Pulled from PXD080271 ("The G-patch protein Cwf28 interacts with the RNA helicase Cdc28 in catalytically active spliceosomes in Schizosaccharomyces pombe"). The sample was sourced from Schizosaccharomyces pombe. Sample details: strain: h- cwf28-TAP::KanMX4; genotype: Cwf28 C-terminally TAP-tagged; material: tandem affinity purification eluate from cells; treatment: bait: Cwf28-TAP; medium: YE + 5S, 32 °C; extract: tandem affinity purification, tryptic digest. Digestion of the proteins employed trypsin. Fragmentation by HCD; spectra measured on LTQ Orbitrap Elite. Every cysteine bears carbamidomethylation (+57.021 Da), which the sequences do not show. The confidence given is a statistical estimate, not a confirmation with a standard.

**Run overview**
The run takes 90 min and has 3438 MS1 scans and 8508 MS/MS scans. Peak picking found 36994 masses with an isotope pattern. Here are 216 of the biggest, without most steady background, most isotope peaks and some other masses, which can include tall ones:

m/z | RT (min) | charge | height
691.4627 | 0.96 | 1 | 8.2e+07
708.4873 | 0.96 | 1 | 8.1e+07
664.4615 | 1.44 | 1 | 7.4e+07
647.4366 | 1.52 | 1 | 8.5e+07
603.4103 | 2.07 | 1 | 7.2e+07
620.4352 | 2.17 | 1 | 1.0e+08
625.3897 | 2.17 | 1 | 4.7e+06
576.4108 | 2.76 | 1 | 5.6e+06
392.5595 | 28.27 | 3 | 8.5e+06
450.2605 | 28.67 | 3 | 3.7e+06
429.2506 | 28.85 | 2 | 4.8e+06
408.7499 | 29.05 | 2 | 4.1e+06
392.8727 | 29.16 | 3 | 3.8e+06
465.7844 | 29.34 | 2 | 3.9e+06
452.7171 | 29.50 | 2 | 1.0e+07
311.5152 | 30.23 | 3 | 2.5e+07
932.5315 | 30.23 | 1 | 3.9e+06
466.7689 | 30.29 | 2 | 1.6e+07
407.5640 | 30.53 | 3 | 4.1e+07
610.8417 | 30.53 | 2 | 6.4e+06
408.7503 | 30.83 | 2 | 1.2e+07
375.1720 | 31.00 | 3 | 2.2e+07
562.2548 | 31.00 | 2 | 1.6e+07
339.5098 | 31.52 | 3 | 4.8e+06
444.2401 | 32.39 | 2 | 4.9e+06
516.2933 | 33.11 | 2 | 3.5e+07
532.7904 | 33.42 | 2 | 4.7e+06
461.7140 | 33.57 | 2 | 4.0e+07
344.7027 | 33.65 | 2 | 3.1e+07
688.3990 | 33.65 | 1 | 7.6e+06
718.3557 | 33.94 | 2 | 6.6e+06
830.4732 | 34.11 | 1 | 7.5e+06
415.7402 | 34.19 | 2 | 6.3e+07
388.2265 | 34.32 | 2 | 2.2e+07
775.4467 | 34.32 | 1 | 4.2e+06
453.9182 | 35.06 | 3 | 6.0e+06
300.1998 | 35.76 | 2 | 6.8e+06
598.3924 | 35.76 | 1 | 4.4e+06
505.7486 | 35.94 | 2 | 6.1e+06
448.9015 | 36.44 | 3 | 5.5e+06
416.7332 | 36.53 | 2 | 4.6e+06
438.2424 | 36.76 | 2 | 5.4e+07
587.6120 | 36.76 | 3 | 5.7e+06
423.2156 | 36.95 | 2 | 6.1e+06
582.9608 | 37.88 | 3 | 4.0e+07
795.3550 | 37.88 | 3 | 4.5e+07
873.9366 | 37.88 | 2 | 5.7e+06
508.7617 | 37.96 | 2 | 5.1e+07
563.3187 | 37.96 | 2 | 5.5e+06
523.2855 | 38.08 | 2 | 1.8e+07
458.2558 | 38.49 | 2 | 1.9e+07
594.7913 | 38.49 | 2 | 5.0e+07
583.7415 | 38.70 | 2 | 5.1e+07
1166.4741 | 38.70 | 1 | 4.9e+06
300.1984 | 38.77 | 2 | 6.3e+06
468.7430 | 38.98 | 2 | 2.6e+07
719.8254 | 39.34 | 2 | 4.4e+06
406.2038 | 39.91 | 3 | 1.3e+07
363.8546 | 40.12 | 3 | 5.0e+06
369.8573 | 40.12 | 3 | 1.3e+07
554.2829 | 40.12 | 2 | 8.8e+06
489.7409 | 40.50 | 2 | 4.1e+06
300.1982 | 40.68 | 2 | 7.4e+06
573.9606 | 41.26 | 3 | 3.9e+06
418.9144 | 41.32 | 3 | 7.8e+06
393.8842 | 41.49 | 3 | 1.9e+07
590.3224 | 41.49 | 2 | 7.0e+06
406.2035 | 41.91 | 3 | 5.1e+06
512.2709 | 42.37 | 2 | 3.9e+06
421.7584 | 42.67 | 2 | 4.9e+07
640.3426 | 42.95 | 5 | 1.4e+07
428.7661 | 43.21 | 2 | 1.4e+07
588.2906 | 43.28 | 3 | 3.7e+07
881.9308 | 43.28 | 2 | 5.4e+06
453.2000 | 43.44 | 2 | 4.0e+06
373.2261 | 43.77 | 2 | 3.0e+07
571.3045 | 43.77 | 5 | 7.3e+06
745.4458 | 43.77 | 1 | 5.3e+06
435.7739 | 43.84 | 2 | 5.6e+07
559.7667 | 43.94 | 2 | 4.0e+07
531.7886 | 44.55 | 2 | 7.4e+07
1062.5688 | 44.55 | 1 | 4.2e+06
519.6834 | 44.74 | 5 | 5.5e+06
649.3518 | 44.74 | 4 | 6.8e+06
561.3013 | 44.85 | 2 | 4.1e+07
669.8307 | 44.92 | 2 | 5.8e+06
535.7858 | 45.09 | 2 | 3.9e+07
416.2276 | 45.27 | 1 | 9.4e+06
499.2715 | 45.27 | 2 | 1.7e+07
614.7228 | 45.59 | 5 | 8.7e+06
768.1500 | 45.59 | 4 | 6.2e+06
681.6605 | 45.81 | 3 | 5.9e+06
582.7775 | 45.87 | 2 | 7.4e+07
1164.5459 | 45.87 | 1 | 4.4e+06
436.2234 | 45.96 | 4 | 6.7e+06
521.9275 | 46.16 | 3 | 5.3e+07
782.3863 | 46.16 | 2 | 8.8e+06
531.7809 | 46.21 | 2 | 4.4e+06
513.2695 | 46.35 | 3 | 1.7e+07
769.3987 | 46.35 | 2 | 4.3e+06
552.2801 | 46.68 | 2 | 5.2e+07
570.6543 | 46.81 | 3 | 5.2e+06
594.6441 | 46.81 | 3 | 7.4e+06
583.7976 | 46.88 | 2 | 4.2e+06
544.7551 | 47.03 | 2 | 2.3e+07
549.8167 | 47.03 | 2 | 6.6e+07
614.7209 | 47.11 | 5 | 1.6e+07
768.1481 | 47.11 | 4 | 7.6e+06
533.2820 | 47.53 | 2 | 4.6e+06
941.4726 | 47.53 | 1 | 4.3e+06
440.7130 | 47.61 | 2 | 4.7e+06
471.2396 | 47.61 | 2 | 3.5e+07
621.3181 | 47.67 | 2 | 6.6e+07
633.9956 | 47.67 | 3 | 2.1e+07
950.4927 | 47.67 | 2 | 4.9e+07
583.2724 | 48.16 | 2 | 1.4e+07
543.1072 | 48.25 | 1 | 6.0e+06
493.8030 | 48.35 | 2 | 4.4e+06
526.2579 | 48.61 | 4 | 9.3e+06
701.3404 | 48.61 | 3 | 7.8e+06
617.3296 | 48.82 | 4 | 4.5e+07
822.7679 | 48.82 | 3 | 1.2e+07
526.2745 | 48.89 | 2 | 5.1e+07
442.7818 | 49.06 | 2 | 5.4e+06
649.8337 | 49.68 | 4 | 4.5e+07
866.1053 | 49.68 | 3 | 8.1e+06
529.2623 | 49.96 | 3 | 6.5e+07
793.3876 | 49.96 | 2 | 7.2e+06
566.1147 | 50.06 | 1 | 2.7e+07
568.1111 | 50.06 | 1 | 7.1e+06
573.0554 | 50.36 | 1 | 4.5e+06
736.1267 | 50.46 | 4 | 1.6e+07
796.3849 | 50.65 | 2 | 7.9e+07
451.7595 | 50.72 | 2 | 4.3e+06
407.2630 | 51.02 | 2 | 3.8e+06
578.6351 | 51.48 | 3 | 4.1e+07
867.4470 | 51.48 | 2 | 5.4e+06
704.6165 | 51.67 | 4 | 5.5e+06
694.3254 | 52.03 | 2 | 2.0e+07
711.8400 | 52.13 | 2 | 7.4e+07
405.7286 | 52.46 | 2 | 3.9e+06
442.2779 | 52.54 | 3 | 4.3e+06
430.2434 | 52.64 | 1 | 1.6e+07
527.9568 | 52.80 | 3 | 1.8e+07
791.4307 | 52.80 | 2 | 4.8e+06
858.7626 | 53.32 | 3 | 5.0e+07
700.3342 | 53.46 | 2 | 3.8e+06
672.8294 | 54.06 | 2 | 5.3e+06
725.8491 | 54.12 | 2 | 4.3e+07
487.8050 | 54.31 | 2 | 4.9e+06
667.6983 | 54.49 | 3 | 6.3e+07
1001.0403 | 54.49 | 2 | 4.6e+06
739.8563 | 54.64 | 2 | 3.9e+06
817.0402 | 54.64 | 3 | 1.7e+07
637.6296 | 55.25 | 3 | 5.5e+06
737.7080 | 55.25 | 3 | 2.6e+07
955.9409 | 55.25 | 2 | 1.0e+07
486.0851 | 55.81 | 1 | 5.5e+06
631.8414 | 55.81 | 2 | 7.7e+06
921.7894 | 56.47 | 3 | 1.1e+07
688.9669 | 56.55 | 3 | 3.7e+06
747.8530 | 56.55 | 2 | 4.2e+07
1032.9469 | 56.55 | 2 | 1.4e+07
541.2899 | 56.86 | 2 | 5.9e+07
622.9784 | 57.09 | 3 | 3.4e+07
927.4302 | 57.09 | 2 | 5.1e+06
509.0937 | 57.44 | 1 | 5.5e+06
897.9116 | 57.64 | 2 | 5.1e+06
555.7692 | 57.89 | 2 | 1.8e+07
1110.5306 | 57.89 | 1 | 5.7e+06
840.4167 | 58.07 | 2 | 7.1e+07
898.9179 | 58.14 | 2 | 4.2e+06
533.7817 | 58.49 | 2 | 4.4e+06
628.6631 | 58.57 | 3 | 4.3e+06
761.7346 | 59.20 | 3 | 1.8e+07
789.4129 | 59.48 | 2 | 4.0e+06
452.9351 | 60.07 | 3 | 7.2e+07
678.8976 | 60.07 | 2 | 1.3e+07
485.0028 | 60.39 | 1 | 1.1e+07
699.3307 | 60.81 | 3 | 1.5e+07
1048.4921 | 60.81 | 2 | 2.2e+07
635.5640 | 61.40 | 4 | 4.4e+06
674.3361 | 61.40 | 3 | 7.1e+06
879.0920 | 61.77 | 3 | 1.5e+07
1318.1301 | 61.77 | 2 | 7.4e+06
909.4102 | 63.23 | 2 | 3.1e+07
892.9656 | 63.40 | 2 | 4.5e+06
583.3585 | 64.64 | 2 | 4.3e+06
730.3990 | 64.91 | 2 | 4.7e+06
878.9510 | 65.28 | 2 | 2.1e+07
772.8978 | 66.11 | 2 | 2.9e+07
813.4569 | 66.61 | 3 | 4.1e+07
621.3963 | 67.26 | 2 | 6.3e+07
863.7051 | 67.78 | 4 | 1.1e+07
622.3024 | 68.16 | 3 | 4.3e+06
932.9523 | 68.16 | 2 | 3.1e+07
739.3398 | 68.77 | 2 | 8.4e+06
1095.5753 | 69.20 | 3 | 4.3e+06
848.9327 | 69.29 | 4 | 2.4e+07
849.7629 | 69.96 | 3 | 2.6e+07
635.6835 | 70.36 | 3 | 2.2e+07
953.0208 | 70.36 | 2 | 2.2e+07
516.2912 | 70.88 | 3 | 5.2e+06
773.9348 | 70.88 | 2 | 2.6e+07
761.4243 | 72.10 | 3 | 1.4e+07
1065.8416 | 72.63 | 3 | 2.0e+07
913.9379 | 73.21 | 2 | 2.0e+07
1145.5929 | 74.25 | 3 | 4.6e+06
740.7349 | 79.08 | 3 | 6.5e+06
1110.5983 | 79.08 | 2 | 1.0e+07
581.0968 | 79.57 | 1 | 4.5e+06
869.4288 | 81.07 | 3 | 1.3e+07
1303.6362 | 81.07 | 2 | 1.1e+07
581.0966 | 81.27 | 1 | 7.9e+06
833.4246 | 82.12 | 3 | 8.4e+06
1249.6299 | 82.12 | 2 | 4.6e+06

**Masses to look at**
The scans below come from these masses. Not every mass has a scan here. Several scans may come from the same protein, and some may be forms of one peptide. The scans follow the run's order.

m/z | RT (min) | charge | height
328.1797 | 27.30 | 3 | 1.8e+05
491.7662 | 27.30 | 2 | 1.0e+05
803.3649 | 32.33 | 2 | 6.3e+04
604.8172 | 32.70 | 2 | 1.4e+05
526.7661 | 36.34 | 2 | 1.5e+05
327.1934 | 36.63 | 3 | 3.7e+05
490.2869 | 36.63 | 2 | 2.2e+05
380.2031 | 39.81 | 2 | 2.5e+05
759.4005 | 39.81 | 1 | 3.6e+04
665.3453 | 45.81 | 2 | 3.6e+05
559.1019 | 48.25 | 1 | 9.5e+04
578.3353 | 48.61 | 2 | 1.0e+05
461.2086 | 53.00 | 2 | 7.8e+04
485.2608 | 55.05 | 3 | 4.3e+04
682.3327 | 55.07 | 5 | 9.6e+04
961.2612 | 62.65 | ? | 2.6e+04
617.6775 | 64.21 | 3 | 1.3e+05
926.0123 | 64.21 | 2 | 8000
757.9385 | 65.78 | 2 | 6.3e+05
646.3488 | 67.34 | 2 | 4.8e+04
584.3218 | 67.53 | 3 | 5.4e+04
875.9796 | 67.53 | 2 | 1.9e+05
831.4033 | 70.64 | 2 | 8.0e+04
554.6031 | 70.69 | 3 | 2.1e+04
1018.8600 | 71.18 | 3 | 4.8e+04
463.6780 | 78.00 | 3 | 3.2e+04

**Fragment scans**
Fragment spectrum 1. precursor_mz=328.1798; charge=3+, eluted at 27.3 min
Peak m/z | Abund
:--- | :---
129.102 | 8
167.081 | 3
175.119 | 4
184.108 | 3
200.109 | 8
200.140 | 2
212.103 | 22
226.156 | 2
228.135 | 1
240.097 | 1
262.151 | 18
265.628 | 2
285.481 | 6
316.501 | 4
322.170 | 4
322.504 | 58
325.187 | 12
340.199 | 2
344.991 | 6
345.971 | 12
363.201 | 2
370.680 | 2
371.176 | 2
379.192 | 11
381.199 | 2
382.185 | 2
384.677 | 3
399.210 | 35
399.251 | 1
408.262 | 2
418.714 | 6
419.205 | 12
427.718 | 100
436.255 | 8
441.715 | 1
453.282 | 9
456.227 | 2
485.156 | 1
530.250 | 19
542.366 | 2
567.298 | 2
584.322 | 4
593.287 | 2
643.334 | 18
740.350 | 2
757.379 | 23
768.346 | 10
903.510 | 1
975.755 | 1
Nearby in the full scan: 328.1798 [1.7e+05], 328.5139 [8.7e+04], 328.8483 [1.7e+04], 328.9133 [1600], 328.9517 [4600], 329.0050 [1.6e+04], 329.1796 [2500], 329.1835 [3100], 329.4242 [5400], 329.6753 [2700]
Ions assigned: 175.119 -> y1, 262.151 -> y2, 399.210 -> y3, 200.109 -> y3++, 530.250 -> y4, 265.628 -> y4++, 643.334 -> y5, 322.170 -> y5++, 757.379 -> y6, 379.192 -> y6++, 427.718 -> y7++, 285.481 -> y7+++, 226.156 -> b2, 340.199 -> b3, 453.282 -> b4, 584.322 -> b5, 381.199 -> y3-H2O, 382.185 -> y3-NH3, 740.350 -> y6-NH3, 370.680 -> y6-NH3++, 418.714 -> y7-H2O++, 419.205 -> y7-NH3++, 436.255 -> b4-NH3, 567.298 -> b5-NH3, 322.504 -> prec-NH3+++, 184.108 -> PN-CO internal, 200.140 -> NL-CO internal, 212.103 -> PN internal, 228.135 -> NL internal, 325.187 -> PNL internal, 456.227 -> PNLM internal, 593.287 -> PNLMH internal
Proposed sequence: KPNLMHSR (99%)
Source protein: Large ribosomal subunit protein eL19A (rpl1901, P05734) (or a close relative)

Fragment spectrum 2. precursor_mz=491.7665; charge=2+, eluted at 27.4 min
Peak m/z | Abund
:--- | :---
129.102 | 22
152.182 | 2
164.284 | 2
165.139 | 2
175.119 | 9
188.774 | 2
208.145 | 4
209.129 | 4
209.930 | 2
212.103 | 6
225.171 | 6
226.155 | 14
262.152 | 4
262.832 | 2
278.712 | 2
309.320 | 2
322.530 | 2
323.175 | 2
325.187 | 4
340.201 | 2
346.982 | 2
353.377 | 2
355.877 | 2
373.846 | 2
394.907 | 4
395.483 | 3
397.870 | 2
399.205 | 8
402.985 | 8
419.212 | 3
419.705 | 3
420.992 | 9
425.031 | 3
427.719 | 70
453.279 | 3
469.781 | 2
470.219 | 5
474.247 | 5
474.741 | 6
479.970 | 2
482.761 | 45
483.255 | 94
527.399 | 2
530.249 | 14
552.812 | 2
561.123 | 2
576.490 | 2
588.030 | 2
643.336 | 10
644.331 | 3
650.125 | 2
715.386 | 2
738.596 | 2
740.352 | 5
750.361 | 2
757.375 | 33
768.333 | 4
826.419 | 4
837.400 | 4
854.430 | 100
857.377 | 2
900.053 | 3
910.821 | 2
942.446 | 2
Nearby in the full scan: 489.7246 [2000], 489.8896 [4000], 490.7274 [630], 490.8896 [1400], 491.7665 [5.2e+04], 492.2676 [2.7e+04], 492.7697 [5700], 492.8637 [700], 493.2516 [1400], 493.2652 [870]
Same neutral mass as scan 1, in a different charge state and at about the same time. The peaks in common include scan 1's b4, y1, y2, y3, y4, y5, y6 and y7++.
Ions assigned: 175.119 -> y1, 262.152 -> y2, 399.205 -> y3, 530.249 -> y4, 643.336 -> y5, 757.375 -> y6, 854.430 -> y7, 427.719 -> y7++, 226.155 -> b2, 340.201 -> b3, 453.279 -> b4, 740.352 -> y6-NH3, 837.400 -> y7-NH3, 419.212 -> y7-NH3++, 208.145 -> b2-H2O, 209.129 -> b2-NH3, 323.175 -> b3-NH3, 482.761 -> prec-H2O++, 483.255 -> prec-NH3++, 212.103 -> PN internal, 325.187 -> PNL internal
Proposed sequence: KPNLMHSR (99%)
Source protein: Large ribosomal subunit protein eL19A (rpl1901, P05734) (or a close relative)

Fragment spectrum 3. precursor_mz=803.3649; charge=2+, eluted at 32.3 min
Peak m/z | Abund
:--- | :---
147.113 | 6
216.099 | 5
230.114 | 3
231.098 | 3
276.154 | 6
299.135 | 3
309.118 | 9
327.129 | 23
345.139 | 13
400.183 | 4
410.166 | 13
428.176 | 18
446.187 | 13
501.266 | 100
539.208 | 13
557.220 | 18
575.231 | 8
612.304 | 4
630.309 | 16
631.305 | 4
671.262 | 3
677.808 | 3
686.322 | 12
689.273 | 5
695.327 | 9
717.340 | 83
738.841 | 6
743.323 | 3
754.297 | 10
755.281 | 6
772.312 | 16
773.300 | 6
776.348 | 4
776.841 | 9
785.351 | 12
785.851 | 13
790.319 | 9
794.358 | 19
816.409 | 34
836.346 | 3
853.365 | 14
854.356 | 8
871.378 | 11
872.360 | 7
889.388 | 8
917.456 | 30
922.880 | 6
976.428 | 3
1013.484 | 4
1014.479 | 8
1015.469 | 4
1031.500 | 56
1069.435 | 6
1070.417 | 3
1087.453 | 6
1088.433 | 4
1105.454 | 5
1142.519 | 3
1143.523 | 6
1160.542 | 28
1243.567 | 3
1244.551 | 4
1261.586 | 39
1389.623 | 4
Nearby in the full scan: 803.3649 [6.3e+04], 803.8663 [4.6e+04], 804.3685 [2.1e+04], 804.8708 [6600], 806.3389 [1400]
Ions assigned: 147.113 -> y1, 276.154 -> y2, 501.266 -> y4, 630.309 -> y5, 717.340 -> y6, 816.409 -> y7, 917.456 -> y8, 1031.500 -> y9, 1160.542 -> y10, 1261.586 -> y11, 695.327 -> y12++, 738.841 -> y13++, 345.139 -> b3, 446.187 -> b4, 575.231 -> b5, 689.273 -> b6, 790.319 -> b7, 889.388 -> b8, 976.428 -> b9, 1105.454 -> b10, 612.304 -> y5-H2O, 1013.484 -> y9-H2O, 1014.479 -> y9-NH3, 1143.523 -> y10-NH3, 1243.567 -> y11-H2O, 1244.551 -> y11-NH3, 686.322 -> y12-H2O++, 327.129 -> b3-H2O, 428.176 -> b4-H2O, 557.220 -> b5-H2O, 671.262 -> b6-H2O, 772.312 -> b7-H2O, 773.300 -> b7-NH3, 871.378 -> b8-H2O, 872.360 -> b8-NH3, 1087.453 -> b10-H2O, 1088.433 -> b10-NH3, 794.358 -> prec-H2O++, 216.099 -> SQ internal, 230.114 -> QT internal, 231.098 -> TE internal
Proposed sequence: ESQTENTVSEPQEK (99%)
Source protein: Eukaryotic translation initiation factor 4E-1 (tif451, P78954)

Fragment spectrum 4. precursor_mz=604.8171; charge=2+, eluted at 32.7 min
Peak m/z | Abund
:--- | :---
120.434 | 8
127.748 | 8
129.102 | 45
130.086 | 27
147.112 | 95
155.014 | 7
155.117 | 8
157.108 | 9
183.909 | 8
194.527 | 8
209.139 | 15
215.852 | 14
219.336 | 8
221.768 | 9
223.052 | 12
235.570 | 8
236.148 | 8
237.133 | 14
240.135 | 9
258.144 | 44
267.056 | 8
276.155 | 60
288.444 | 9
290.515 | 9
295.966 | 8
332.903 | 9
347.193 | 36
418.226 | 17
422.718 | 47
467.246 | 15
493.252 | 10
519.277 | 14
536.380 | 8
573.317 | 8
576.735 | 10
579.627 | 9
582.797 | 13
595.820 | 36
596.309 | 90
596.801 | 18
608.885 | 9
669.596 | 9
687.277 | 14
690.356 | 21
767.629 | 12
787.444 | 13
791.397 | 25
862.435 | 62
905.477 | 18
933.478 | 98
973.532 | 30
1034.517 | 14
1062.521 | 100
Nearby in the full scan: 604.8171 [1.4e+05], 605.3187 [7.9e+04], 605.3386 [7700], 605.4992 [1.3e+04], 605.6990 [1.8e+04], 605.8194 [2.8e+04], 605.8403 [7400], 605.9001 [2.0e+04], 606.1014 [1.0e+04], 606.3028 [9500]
Ions assigned: 147.112 -> y1, 276.155 -> y2, 347.193 -> y3, 418.226 -> y4, 519.277 -> y5, 690.356 -> b5, 791.397 -> b6, 862.435 -> b7, 933.478 -> b8, 467.246 -> b8++, 1062.521 -> b9, 129.102 -> y1-H2O, 130.086 -> y1-NH3, 258.144 -> y2-H2O, 905.477 -> y8-H2O, 1034.517 -> y9-H2O, 422.718 -> b7-H2O++, 596.309 -> prec-NH3++
Proposed sequence: REQLYTAAEK (50%) / REQIYTAAEK (50%)
Leucine and isoleucine cannot be told apart here.
Source protein: Large ribosomal subunit protein eL19A (rpl1901, P05734) (or a close relative)

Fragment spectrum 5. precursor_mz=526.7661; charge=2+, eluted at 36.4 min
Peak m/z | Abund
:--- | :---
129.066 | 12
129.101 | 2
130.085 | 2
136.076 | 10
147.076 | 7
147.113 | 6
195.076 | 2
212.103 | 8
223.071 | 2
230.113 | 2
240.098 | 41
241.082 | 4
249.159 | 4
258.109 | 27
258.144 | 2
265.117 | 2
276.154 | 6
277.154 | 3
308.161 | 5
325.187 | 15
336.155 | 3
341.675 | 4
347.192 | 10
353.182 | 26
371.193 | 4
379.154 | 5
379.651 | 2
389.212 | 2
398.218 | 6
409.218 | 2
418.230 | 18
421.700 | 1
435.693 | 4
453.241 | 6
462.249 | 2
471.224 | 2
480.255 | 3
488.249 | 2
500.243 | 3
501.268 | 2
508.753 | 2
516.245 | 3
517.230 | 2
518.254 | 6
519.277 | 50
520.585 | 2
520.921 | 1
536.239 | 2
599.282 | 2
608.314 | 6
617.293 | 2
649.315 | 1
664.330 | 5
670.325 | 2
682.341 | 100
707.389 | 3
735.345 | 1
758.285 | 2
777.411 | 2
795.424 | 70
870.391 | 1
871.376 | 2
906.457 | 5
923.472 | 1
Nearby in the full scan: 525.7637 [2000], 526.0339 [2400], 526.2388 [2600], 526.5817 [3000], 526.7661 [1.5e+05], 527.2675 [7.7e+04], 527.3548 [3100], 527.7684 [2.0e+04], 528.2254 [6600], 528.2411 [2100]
Ions assigned: 147.113 -> y1, 276.154 -> y2, 347.192 -> y3, 418.230 -> y4, 519.277 -> y5, 682.341 -> y6, 341.675 -> y6++, 795.424 -> y7, 398.218 -> y7++, 462.249 -> y8++, 258.109 -> b2, 371.193 -> b3, 129.101 -> y1-H2O, 130.085 -> y1-NH3, 258.144 -> y2-H2O, 501.268 -> y5-H2O, 664.330 -> y6-H2O, 777.411 -> y7-H2O, 389.212 -> y7-H2O++, 906.457 -> y8-NH3, 453.241 -> y8-H2O++, 240.098 -> b2-H2O, 241.082 -> b2-NH3, 353.182 -> b3-H2O, 516.245 -> b4-H2O, 517.230 -> b4-NH3, 617.293 -> b5-H2O, 230.113 -> a2, 518.254 -> prec-NH3++, 249.159 -> LY-CO internal, 265.117 -> YT internal, 277.154 -> LY internal, 336.155 -> YTA internal, 136.076 -> imm(Y)
Proposed sequence: EQLYTAAEK (50%) / EQIYTAAEK (50%)
Leucine and isoleucine cannot be told apart here.
Source protein: Large ribosomal subunit protein eL19A (rpl1901, P05734) (or a close relative)

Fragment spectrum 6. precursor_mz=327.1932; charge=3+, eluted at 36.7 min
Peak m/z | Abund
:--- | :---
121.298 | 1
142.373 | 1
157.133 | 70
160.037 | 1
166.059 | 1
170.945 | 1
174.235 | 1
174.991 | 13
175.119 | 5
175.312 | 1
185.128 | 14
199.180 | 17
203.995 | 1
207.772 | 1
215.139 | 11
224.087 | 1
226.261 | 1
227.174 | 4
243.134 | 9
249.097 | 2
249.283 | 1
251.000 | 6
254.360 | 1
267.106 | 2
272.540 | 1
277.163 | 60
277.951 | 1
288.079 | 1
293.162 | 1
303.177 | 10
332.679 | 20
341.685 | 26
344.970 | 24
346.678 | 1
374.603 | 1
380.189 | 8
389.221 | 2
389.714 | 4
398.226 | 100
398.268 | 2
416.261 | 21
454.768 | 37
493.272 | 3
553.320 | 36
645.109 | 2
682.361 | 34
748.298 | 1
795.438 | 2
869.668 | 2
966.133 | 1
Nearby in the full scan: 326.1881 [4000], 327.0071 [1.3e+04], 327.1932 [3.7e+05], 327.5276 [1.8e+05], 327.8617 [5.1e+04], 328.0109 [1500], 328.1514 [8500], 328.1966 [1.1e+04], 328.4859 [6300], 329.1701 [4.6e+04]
Ions assigned: 175.119 -> y1, 303.177 -> y2, 416.261 -> y3, 553.320 -> y4, 277.163 -> y4++, 682.361 -> y5, 341.685 -> y5++, 795.438 -> y6, 398.226 -> y6++, 454.768 -> y7++, 185.128 -> b2, 332.679 -> y5-H2O++, 389.221 -> y6-H2O++, 389.714 -> y6-NH3++, 157.133 -> a2, 199.180 -> LI-CO internal, 215.139 -> IE-CO internal, 227.174 -> LI internal, 243.134 -> IE internal, 249.097 -> EH-H2O internal, 267.106 -> EH internal, 380.189 -> IEH internal, 493.272 -> LIEH internal
Proposed sequence: ALIEHIQR (99%)
Source protein: Large ribosomal subunit protein eL19A (rpl1901, P05734) (or a close relative)

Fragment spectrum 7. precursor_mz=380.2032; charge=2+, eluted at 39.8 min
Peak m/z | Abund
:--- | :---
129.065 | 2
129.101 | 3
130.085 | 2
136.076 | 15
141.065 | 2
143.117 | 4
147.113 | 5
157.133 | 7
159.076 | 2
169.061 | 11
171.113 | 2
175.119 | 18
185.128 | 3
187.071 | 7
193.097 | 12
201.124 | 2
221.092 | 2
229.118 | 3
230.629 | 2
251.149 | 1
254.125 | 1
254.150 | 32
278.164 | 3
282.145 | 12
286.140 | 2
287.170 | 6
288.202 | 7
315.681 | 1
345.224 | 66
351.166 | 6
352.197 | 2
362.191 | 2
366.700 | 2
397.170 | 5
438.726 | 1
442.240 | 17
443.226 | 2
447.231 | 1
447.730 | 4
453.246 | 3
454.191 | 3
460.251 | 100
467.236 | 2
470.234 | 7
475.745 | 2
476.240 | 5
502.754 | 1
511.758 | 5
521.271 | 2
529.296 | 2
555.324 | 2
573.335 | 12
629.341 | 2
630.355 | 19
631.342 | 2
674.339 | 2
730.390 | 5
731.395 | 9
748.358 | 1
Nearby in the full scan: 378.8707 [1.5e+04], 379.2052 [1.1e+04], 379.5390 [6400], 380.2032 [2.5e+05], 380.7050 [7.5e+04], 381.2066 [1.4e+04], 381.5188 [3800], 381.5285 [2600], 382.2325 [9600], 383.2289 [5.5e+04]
Ions assigned: 175.119 -> y1, 288.202 -> y2, 345.224 -> y3, 460.251 -> y4, 230.629 -> y4++, 573.335 -> y5, 287.170 -> y5++, 630.355 -> y6, 315.681 -> y6++, 187.071 -> b2, 442.240 -> y4-H2O, 443.226 -> y4-NH3, 555.324 -> y5-H2O, 278.164 -> y5-H2O++, 169.061 -> b2-H2O, 282.145 -> b3-H2O, 397.170 -> b4-H2O, 454.191 -> b5-H2O, 159.076 -> a2, 143.117 -> GI-CO internal, 171.113 -> GI internal, 201.124 -> ID-CO internal, 229.118 -> ID internal, 286.140 -> GID internal
Proposed sequence: EGIDGIR (99%)
Source protein: U2 snRNP component prp10 (prp10, Q10178)

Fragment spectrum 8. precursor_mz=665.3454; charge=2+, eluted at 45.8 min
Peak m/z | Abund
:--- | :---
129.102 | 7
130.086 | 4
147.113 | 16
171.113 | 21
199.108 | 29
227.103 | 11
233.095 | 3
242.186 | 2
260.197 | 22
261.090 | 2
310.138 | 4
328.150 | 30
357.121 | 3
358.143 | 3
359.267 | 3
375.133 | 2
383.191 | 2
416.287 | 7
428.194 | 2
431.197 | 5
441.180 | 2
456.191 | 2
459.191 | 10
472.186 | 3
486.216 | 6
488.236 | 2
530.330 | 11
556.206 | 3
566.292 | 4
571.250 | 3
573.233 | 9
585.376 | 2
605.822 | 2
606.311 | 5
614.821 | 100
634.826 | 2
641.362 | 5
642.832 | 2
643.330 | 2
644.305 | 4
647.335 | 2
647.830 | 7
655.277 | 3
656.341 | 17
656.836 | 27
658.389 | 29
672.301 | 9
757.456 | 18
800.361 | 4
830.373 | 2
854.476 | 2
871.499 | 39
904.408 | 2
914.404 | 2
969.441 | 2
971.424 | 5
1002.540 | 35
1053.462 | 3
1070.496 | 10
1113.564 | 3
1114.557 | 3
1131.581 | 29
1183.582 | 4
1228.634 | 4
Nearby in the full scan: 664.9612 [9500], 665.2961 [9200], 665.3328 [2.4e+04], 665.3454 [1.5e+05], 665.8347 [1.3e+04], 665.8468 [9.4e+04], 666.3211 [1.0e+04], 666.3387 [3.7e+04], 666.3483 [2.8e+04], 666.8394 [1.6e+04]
Ions assigned: 147.113 -> y1, 260.197 -> y2, 359.267 -> y3, 416.287 -> y4, 530.330 -> y5, 658.389 -> y6, 757.456 -> y7, 871.499 -> y8, 1002.540 -> y9, 1131.581 -> y10, 566.292 -> y10++, 1228.634 -> y11, 614.821 -> y11++, 199.108 -> b2, 328.150 -> b3, 459.191 -> b4, 573.233 -> b5, 672.301 -> b6, 800.361 -> b7, 914.404 -> b8, 971.424 -> b9, 1070.496 -> b10, 1183.582 -> b11, 129.102 -> y1-H2O, 130.086 -> y1-NH3, 242.186 -> y2-H2O, 641.362 -> y6-NH3, 854.476 -> y8-NH3, 1113.564 -> y10-H2O, 1114.557 -> y10-NH3, 606.311 -> y11-NH3++, 310.138 -> b3-H2O, 441.180 -> b4-H2O, 556.206 -> b5-NH3, 655.277 -> b6-NH3, 1053.462 -> b10-NH3, 171.113 -> a2, 431.197 -> a4, 644.305 -> a6, 656.341 -> prec-H2O++, 656.836 -> prec-NH3++, 227.103 -> PE internal, 233.095 -> EM-CO internal, 261.090 -> EM internal, 357.121 -> EMN-H2O internal, 358.143 -> PEM internal, 375.133 -> EMN internal, 472.186 -> PEMN internal
Proposed sequence: TPEMNVQNGVLK (99%)
Source protein: U2 snRNP component prp10 (prp10, Q10178)

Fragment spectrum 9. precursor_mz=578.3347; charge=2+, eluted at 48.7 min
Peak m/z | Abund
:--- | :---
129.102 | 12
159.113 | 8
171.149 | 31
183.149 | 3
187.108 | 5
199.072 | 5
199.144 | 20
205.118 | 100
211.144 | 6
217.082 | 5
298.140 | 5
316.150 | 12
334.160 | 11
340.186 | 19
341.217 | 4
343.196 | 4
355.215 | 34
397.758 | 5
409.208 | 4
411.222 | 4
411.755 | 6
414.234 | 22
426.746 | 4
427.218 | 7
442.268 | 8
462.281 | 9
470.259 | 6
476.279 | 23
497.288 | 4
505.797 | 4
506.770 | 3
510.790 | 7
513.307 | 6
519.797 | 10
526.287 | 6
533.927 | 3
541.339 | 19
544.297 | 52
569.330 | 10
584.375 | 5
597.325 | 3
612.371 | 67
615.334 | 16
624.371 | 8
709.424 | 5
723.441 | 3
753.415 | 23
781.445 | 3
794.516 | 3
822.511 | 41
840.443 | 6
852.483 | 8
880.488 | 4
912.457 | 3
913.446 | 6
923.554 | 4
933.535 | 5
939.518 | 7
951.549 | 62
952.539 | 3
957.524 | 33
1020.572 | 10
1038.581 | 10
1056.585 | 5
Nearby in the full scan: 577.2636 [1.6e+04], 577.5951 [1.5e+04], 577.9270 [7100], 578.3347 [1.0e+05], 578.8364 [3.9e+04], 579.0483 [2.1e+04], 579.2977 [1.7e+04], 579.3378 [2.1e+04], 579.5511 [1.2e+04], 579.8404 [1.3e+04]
Ions assigned: 205.118 -> y2, 334.160 -> y3, 544.297 -> y5, 615.334 -> y6, 957.524 -> y9, 1056.585 -> y10, 199.144 -> b2, 442.268 -> b4, 541.339 -> b5, 612.371 -> b6, 709.424 -> b7, 355.215 -> b7++, 822.511 -> b8, 411.755 -> b8++, 951.549 -> b9, 476.279 -> b9++, 1038.581 -> b10, 519.797 -> b10++, 187.108 -> y2-H2O, 316.150 -> y3-H2O, 526.287 -> y5-H2O, 597.325 -> y6-H2O, 939.518 -> y9-H2O, 470.259 -> y9-H2O++, 933.535 -> b9-H2O, 1020.572 -> b10-H2O, 510.790 -> b10-H2O++, 171.149 -> a2, 584.375 -> a6, 794.516 -> a8, 923.554 -> a9, 569.330 -> prec-H2O++, 183.149 -> PL-CO internal, 199.072 -> ES-H2O internal, 211.144 -> PL internal, 217.082 -> ES internal, 340.186 -> PLE internal, 343.196 -> VKD internal, 411.222 -> APLE internal, 414.234 -> KDVA internal, 427.218 -> PLES internal
Proposed sequence: VVKDVAPLESV (99%)
Source protein: Small ribosomal subunit protein eS1B (rps102, O94438)

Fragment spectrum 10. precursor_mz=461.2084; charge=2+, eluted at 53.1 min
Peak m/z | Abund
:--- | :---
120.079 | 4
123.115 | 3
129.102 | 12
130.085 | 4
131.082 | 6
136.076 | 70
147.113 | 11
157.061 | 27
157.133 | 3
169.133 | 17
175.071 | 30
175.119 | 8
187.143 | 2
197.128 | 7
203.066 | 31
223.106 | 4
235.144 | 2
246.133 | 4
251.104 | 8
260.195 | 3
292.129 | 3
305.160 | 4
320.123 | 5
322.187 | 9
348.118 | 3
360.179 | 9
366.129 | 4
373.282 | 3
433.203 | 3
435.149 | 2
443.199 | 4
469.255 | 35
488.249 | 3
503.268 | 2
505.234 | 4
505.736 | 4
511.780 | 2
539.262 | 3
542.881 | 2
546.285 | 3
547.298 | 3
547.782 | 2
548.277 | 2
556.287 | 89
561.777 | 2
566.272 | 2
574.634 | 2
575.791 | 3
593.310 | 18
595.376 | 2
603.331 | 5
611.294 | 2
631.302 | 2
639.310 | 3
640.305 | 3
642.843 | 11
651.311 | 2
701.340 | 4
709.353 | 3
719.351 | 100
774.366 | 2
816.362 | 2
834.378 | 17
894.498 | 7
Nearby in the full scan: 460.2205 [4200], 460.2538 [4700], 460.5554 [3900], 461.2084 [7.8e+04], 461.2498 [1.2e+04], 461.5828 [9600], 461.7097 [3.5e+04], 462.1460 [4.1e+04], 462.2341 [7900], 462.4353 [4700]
Ions assigned: 175.119 -> y1, 322.187 -> y2, 469.255 -> y3, 556.287 -> y4, 719.351 -> y5, 360.179 -> y5++, 834.378 -> y6, 203.066 -> b2, 366.129 -> b3, 305.160 -> y2-NH3, 539.262 -> y4-NH3, 701.340 -> y5-H2O, 816.362 -> y6-H2O, 348.118 -> b3-H2O, 435.149 -> b4-H2O, 175.071 -> a2, 223.106 -> YS-CO internal, 251.104 -> YS internal, 120.079 -> imm(F), 136.076 -> imm(Y)
Proposed sequence: SDYSFFR (99%)
Source protein: Eukaryotic translation initiation factor 4E-1 (tif451, P78954)

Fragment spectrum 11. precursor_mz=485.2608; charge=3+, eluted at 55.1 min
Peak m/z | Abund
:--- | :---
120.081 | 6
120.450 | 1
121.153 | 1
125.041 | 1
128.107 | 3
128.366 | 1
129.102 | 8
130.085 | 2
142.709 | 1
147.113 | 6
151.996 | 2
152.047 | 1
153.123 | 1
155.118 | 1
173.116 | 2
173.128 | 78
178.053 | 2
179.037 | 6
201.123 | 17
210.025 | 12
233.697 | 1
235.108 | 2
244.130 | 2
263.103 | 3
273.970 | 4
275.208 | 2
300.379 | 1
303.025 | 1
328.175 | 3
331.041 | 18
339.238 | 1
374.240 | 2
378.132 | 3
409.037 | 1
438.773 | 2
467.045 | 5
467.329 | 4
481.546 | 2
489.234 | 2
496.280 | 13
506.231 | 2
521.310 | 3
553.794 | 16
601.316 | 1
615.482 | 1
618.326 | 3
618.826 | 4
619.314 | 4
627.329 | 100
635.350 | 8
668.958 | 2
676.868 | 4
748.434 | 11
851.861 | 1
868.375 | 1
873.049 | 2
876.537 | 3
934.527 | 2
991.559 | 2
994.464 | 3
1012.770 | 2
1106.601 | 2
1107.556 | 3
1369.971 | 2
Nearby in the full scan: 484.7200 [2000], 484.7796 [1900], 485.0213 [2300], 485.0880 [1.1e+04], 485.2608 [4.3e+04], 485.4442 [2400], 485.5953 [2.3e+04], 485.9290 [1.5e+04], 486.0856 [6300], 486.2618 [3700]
Ions assigned: 147.113 -> y1, 374.240 -> y3, 521.310 -> y4, 635.350 -> y5, 748.434 -> y6, 876.537 -> y7, 438.773 -> y7++, 991.559 -> y8, 496.280 -> y8++, 1106.601 -> y9, 553.794 -> y9++, 627.329 -> y10++, 676.868 -> y11++, 201.123 -> b2, 129.102 -> y1-H2O, 130.085 -> y1-NH3, 618.326 -> y5-NH3, 618.826 -> y10-NH3++, 173.128 -> a2, 235.108 -> FD-CO internal, 244.130 -> DK internal, 263.103 -> FD internal, 378.132 -> FDD internal, 120.081 -> imm(F)
Proposed sequence: TVFDDKINFNLK (99%)
Source protein: Eukaryotic translation initiation factor 4E-1 (tif451, P78954)

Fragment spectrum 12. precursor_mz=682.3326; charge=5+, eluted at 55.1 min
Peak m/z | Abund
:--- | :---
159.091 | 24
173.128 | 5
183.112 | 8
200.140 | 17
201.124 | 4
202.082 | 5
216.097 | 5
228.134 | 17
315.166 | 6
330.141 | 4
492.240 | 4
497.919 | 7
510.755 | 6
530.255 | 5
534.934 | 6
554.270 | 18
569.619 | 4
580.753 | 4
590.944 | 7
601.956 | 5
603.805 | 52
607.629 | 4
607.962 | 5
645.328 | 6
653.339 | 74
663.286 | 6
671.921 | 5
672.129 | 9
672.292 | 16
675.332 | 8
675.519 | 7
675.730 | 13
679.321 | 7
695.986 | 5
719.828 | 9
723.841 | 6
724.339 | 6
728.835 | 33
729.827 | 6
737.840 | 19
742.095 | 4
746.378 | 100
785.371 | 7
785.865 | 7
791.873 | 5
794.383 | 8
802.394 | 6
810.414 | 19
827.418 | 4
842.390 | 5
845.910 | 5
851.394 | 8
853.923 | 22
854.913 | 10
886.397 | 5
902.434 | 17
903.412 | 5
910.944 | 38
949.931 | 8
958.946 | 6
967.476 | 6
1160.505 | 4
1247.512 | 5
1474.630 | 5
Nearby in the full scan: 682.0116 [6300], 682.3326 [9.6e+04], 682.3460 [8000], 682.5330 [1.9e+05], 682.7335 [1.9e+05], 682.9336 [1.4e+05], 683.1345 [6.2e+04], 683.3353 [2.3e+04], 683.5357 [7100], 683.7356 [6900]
Ions assigned: nothing assigned
Proposed sequence: unidentified

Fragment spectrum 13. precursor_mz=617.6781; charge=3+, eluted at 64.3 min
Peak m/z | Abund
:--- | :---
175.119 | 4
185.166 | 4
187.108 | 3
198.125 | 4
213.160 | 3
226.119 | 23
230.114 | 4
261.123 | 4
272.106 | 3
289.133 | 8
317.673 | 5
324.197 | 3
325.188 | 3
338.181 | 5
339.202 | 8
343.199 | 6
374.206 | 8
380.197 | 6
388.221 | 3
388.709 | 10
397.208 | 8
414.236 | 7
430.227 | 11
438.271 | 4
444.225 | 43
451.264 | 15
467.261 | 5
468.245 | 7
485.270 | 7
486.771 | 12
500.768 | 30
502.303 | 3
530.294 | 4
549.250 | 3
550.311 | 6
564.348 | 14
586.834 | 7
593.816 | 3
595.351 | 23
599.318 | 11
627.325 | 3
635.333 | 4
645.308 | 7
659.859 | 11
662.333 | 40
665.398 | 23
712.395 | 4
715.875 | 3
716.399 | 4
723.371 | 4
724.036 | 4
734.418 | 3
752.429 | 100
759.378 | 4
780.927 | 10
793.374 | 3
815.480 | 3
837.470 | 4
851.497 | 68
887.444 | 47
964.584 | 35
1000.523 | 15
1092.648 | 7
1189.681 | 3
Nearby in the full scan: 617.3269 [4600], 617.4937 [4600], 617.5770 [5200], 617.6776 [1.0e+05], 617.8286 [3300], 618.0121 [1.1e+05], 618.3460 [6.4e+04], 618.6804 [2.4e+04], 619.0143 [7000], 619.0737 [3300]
Ions assigned: 175.119 -> y1, 338.181 -> y2, 451.264 -> y3, 564.348 -> y4, 665.398 -> y5, 752.429 -> y6, 851.497 -> y7, 964.584 -> y8, 1092.648 -> y9, 595.351 -> y10++, 289.133 -> b2, 549.250 -> b4, 662.333 -> b5, 380.197 -> b6++, 887.444 -> b7, 444.225 -> b7++, 1000.523 -> b8, 500.768 -> b8++, 593.816 -> b10++, 324.197 -> y5-H2O++, 734.418 -> y6-H2O, 586.834 -> y10-NH3++, 272.106 -> b2-NH3, 645.308 -> b5-NH3, 635.333 -> b11-H2O++, 185.166 -> IV-CO internal, 187.108 -> VS internal, 198.125 -> PQ-CO internal, 213.160 -> IV internal, 226.119 -> PQ internal, 261.123 -> PY internal, 339.202 -> LPQ internal, 374.206 -> PYL internal, 438.271 -> PQIV internal, 502.303 -> KPYL internal, 599.318 -> PYLPQ internal
Proposed sequence: CKPYLPQIVSTILYR (99%)
Source protein: U2 snRNP component prp10 (prp10, Q10178)

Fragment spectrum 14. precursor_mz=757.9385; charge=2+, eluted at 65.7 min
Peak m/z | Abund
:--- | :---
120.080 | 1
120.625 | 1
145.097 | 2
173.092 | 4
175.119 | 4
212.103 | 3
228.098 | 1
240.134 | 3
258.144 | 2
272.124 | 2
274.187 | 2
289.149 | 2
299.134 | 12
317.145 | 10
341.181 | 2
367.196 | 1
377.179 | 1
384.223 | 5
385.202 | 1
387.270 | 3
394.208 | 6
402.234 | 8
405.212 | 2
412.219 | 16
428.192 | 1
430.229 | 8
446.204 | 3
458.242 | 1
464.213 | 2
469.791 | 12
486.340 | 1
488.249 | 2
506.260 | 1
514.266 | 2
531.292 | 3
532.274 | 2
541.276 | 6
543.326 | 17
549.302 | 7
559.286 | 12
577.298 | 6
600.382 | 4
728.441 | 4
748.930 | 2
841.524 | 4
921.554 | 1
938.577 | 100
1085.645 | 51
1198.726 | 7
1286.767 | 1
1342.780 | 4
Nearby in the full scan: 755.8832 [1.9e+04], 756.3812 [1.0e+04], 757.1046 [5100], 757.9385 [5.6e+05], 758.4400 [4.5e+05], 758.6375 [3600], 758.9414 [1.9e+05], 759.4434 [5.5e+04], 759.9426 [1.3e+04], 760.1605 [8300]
Ions assigned: 175.119 -> y1, 274.187 -> y2, 387.270 -> y3, 486.340 -> y4, 600.382 -> y5, 728.441 -> y6, 841.524 -> y7, 938.577 -> y8, 469.791 -> y8++, 1085.645 -> y9, 543.326 -> y9++, 1198.726 -> y10, 1342.780 -> y12, 173.092 -> b2, 317.145 -> b4, 430.229 -> b5, 577.298 -> b6, 921.554 -> y8-NH3, 212.103 -> b3-H2O, 299.134 -> b4-H2O, 412.219 -> b5-H2O, 559.286 -> b6-H2O, 145.097 -> a2, 289.149 -> a4, 402.234 -> a5, 549.302 -> a6, 748.930 -> prec-H2O++, 240.134 -> GSI-H2O internal, 258.144 -> GSI internal, 405.212 -> GSIF internal, 120.080 -> imm(F)
Proposed sequence: ATGSIFPLQNVLVR (99%)
Source protein: Small ribosomal subunit protein eS1B (rps102, O94438)

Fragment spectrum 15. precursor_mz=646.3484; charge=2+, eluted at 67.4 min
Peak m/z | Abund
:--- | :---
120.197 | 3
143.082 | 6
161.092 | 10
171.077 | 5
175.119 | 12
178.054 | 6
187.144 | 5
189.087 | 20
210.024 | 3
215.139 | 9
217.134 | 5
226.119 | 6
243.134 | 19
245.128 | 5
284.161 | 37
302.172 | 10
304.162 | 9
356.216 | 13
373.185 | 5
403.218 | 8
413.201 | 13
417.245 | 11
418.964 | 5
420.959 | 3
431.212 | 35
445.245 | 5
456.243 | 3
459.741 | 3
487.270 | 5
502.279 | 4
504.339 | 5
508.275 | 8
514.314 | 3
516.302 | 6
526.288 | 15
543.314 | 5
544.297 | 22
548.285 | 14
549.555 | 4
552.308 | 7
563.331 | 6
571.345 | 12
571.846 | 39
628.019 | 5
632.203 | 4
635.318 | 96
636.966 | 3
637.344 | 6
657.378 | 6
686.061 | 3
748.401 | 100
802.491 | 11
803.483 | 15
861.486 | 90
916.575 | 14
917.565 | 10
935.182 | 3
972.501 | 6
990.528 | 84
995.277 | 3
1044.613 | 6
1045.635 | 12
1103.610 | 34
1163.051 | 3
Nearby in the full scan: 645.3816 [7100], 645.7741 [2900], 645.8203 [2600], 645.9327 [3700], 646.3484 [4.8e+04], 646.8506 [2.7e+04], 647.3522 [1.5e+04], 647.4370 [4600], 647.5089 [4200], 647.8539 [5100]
Ions assigned: 175.119 -> y1, 304.162 -> y2, 417.245 -> y3, 548.285 -> y4, 635.318 -> y5, 748.401 -> y6, 861.486 -> y7, 990.528 -> y8, 1103.610 -> y9, 552.308 -> y9++, 189.087 -> b2, 302.172 -> b3, 431.212 -> b4, 544.297 -> b5, 657.378 -> b6, 171.077 -> b2-H2O, 284.161 -> b3-H2O, 413.201 -> b4-H2O, 526.288 -> b5-H2O, 161.092 -> a2, 403.218 -> a4, 516.302 -> a5, 637.344 -> prec-H2O++, 187.144 -> TL-CO internal, 215.139 -> TL internal, 243.134 -> LE internal, 356.216 -> LEL internal, 445.245 -> LLSM internal
Proposed sequence: STLELLSMIER (99%)
Source protein: Eukaryotic translation initiation factor 3 subunit F (eif3f, O43060)

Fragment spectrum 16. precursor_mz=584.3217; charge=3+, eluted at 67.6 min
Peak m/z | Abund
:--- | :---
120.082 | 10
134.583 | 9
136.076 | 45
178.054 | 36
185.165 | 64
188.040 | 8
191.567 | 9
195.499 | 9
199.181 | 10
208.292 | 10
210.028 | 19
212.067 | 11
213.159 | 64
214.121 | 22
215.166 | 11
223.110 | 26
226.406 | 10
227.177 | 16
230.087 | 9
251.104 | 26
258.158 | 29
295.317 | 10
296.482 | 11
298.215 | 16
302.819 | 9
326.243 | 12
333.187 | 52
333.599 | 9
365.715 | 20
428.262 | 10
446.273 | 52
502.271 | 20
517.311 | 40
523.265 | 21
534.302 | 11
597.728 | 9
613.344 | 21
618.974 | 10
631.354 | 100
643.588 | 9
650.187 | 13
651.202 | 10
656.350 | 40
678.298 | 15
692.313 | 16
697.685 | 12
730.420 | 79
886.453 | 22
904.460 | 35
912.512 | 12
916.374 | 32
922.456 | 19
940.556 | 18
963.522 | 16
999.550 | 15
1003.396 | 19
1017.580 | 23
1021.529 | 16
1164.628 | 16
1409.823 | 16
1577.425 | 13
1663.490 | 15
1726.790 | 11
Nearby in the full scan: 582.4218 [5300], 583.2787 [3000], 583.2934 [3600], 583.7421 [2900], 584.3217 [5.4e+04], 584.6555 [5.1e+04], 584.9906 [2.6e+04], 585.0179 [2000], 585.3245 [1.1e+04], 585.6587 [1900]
Ions assigned: 333.187 -> y3, 446.273 -> y4, 517.311 -> y5, 631.354 -> y6, 730.420 -> y7, 365.715 -> y7++, 1017.580 -> y10, 1164.628 -> y11, 213.159 -> b2, 326.243 -> b3, 922.456 -> b8, 1021.529 -> b9, 258.158 -> y2-H2O, 428.262 -> y4-H2O, 613.344 -> y6-H2O, 912.512 -> y9-H2O, 999.550 -> y10-H2O, 904.460 -> b8-H2O, 185.165 -> a2, 199.181 -> IL-CO internal, 227.177 -> IL internal, 120.082 -> imm(F)
Proposed sequence: VILTCFSTVVNALGTR (99%)
Source protein: U2 snRNP component prp10 (prp10, Q10178)

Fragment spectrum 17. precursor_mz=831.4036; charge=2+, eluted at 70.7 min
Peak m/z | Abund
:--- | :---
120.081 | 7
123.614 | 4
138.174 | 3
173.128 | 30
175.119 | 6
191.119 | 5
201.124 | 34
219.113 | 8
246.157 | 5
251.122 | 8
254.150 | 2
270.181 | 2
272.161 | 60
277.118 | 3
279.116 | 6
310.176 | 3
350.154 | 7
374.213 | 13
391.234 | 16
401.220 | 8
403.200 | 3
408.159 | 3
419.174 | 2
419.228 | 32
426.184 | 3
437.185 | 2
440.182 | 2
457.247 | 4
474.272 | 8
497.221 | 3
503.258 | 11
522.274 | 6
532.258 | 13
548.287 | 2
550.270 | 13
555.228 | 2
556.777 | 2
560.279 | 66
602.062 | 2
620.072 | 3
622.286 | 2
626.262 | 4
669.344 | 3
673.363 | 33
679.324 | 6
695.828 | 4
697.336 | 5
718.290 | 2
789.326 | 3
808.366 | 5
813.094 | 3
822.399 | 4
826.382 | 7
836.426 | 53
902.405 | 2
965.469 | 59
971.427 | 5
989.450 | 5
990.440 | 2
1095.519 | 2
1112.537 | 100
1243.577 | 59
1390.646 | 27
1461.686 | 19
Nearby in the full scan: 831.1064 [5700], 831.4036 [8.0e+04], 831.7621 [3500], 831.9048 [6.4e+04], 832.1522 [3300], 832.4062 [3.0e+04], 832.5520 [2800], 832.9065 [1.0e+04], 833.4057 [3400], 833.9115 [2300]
Ions assigned: 175.119 -> y1, 246.157 -> y2, 374.213 -> y3, 503.258 -> y4, 560.279 -> y5, 673.363 -> y6, 836.426 -> y7, 965.469 -> y8, 1112.537 -> y9, 556.777 -> y9++, 1243.577 -> y10, 1390.646 -> y11, 695.828 -> y11++, 1461.686 -> y12, 201.124 -> b2, 272.161 -> b3, 419.228 -> b4, 550.270 -> b5, 697.336 -> b6, 826.382 -> b7, 989.450 -> b8, 1095.519 -> y9-NH3, 254.150 -> b3-H2O, 401.220 -> b4-H2O, 532.258 -> b5-H2O, 679.324 -> b6-H2O, 808.366 -> b7-H2O, 971.427 -> b8-H2O, 173.128 -> a2, 391.234 -> a4, 522.274 -> a5, 669.344 -> a6, 822.399 -> prec-H2O++, 191.119 -> AF-CO internal, 219.113 -> AF internal, 251.122 -> FM-CO internal, 277.118 -> FE internal, 279.116 -> FM internal, 350.154 -> AFM internal, 408.159 -> MFE internal, 426.184 -> FMF internal, 440.182 -> FEY internal, 497.221 -> AFMF internal, 555.228 -> FMFE internal, 120.081 -> imm(F)
Proposed sequence: SLAFMFEYIGEQAR (99%)
Source protein: U2 snRNP component prp10 (prp10, Q10178)

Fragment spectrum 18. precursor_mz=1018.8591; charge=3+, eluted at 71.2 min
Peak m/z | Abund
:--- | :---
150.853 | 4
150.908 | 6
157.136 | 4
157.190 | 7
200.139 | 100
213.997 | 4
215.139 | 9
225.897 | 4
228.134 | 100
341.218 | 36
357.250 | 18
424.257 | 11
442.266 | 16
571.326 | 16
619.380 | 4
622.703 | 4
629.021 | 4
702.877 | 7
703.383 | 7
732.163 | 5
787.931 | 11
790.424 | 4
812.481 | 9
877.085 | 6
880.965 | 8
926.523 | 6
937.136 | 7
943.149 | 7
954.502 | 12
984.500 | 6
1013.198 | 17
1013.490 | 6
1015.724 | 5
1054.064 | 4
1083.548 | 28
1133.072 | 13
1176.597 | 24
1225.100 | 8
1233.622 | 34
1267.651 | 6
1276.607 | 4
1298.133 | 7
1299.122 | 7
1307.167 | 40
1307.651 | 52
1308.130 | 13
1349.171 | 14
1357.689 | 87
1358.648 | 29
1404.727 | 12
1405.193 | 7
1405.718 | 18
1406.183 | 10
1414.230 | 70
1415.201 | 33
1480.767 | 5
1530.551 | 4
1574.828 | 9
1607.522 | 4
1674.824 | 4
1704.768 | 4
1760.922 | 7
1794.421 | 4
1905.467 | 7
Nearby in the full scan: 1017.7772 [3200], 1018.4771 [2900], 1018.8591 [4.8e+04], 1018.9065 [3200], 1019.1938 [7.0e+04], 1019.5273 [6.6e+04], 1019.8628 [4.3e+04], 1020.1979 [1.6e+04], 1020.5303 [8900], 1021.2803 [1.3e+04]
Ions assigned: 357.250 -> y3, 812.481 -> y8, 926.523 -> y9, 702.877 -> y13++, 787.931 -> y15++, 1760.922 -> y16, 880.965 -> y16++, 954.502 -> y17++, 1083.548 -> y19++, 1133.072 -> y20++, 1176.597 -> y21++, 1233.622 -> y22++, 1307.167 -> y23++, 1357.689 -> y24++, 1414.230 -> y25++, 943.149 -> y25+++, 228.134 -> b2, 341.218 -> b3, 442.266 -> b4, 703.383 -> b6, 790.424 -> b7, 1225.100 -> y22-NH3++, 1298.133 -> y23-H2O++, 1349.171 -> y24-NH3++, 1405.193 -> y25-H2O++, 1405.718 -> y25-NH3++, 424.257 -> b4-H2O, 571.326 -> b5-H2O, 1276.607 -> b11-H2O, 200.139 -> a2, 1013.198 -> prec-NH3+++, 215.139 -> IT internal
Proposed sequence: NIITFNSVEEFWGIHNNINPASSLPIK (99%)
Source protein: Eukaryotic translation initiation factor 4E-1 (tif451, P78954)

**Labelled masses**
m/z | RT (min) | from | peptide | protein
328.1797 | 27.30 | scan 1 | KPNLMHSR | rpl1901 (or a close relative)
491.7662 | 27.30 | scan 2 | KPNLMHSR | rpl1901 (or a close relative)
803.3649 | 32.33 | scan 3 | ESQTENTVSEPQEK | tif451
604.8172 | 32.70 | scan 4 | REQLYTAAEK (I or L uncertain) | rpl1901 (or a close relative)
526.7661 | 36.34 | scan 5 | EQLYTAAEK (I or L uncertain) | rpl1901 (or a close relative)
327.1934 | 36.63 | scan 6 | ALIEHIQR | rpl1901 (or a close relative)
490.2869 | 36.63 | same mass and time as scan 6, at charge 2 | ALIEHIQR | rpl1901 (or a close relative)
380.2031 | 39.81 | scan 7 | EGIDGIR | prp10
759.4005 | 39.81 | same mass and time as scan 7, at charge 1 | EGIDGIR | prp10
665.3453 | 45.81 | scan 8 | TPEMNVQNGVLK | prp10
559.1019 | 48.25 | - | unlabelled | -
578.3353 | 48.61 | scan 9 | VVKDVAPLESV | rps102
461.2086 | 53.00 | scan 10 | SDYSFFR | tif451
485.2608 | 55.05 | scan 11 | TVFDDKINFNLK | tif451
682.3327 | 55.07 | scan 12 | unlabelled | -
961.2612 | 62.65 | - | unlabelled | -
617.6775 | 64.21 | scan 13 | CKPYLPQIVSTILYR | prp10
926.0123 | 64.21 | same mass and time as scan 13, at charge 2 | CKPYLPQIVSTILYR | prp10
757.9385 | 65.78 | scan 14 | ATGSIFPLQNVLVR | rps102
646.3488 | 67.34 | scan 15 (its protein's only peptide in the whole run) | STLELLSMIER | eif3f (rests on one peptide)
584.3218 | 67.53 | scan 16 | VILTCFSTVVNALGTR | prp10
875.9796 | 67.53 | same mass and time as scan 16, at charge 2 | VILTCFSTVVNALGTR | prp10
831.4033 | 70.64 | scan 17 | SLAFMFEYIGEQAR | prp10
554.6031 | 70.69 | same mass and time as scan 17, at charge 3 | SLAFMFEYIGEQAR | prp10
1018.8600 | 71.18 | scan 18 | NIITFNSVEEFWGIHNNINPASSLPIK | tif451
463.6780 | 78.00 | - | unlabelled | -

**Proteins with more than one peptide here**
- Scans 1, 2, 4, 5 and 6: 4 peptides of Large ribosomal subunit protein eL19A (rpl1901, P05734). These scans cover residues 53-60, 137-144 and 181-190 of its 193 residues. Each could also come from a close relative.
- Scans 3, 10, 11 and 18: 4 peptides of Eukaryotic translation initiation factor 4E-1 (tif451, P78954). These scans cover residues 9-22, 26-37 and 64-97 of its 218 residues.
- Scans 7, 8, 13, 16 and 17: 5 peptides of U2 snRNP component prp10 (prp10, Q10178). These scans cover residues 810-840, 1039-1064 and 1133-1139 of its 1205 residues.
- Scans 9 and 14: 2 peptides of Small ribosomal subunit protein eS1B (rps102, O94438). These scans cover residues 200-213 and 242-252 of its 252 residues.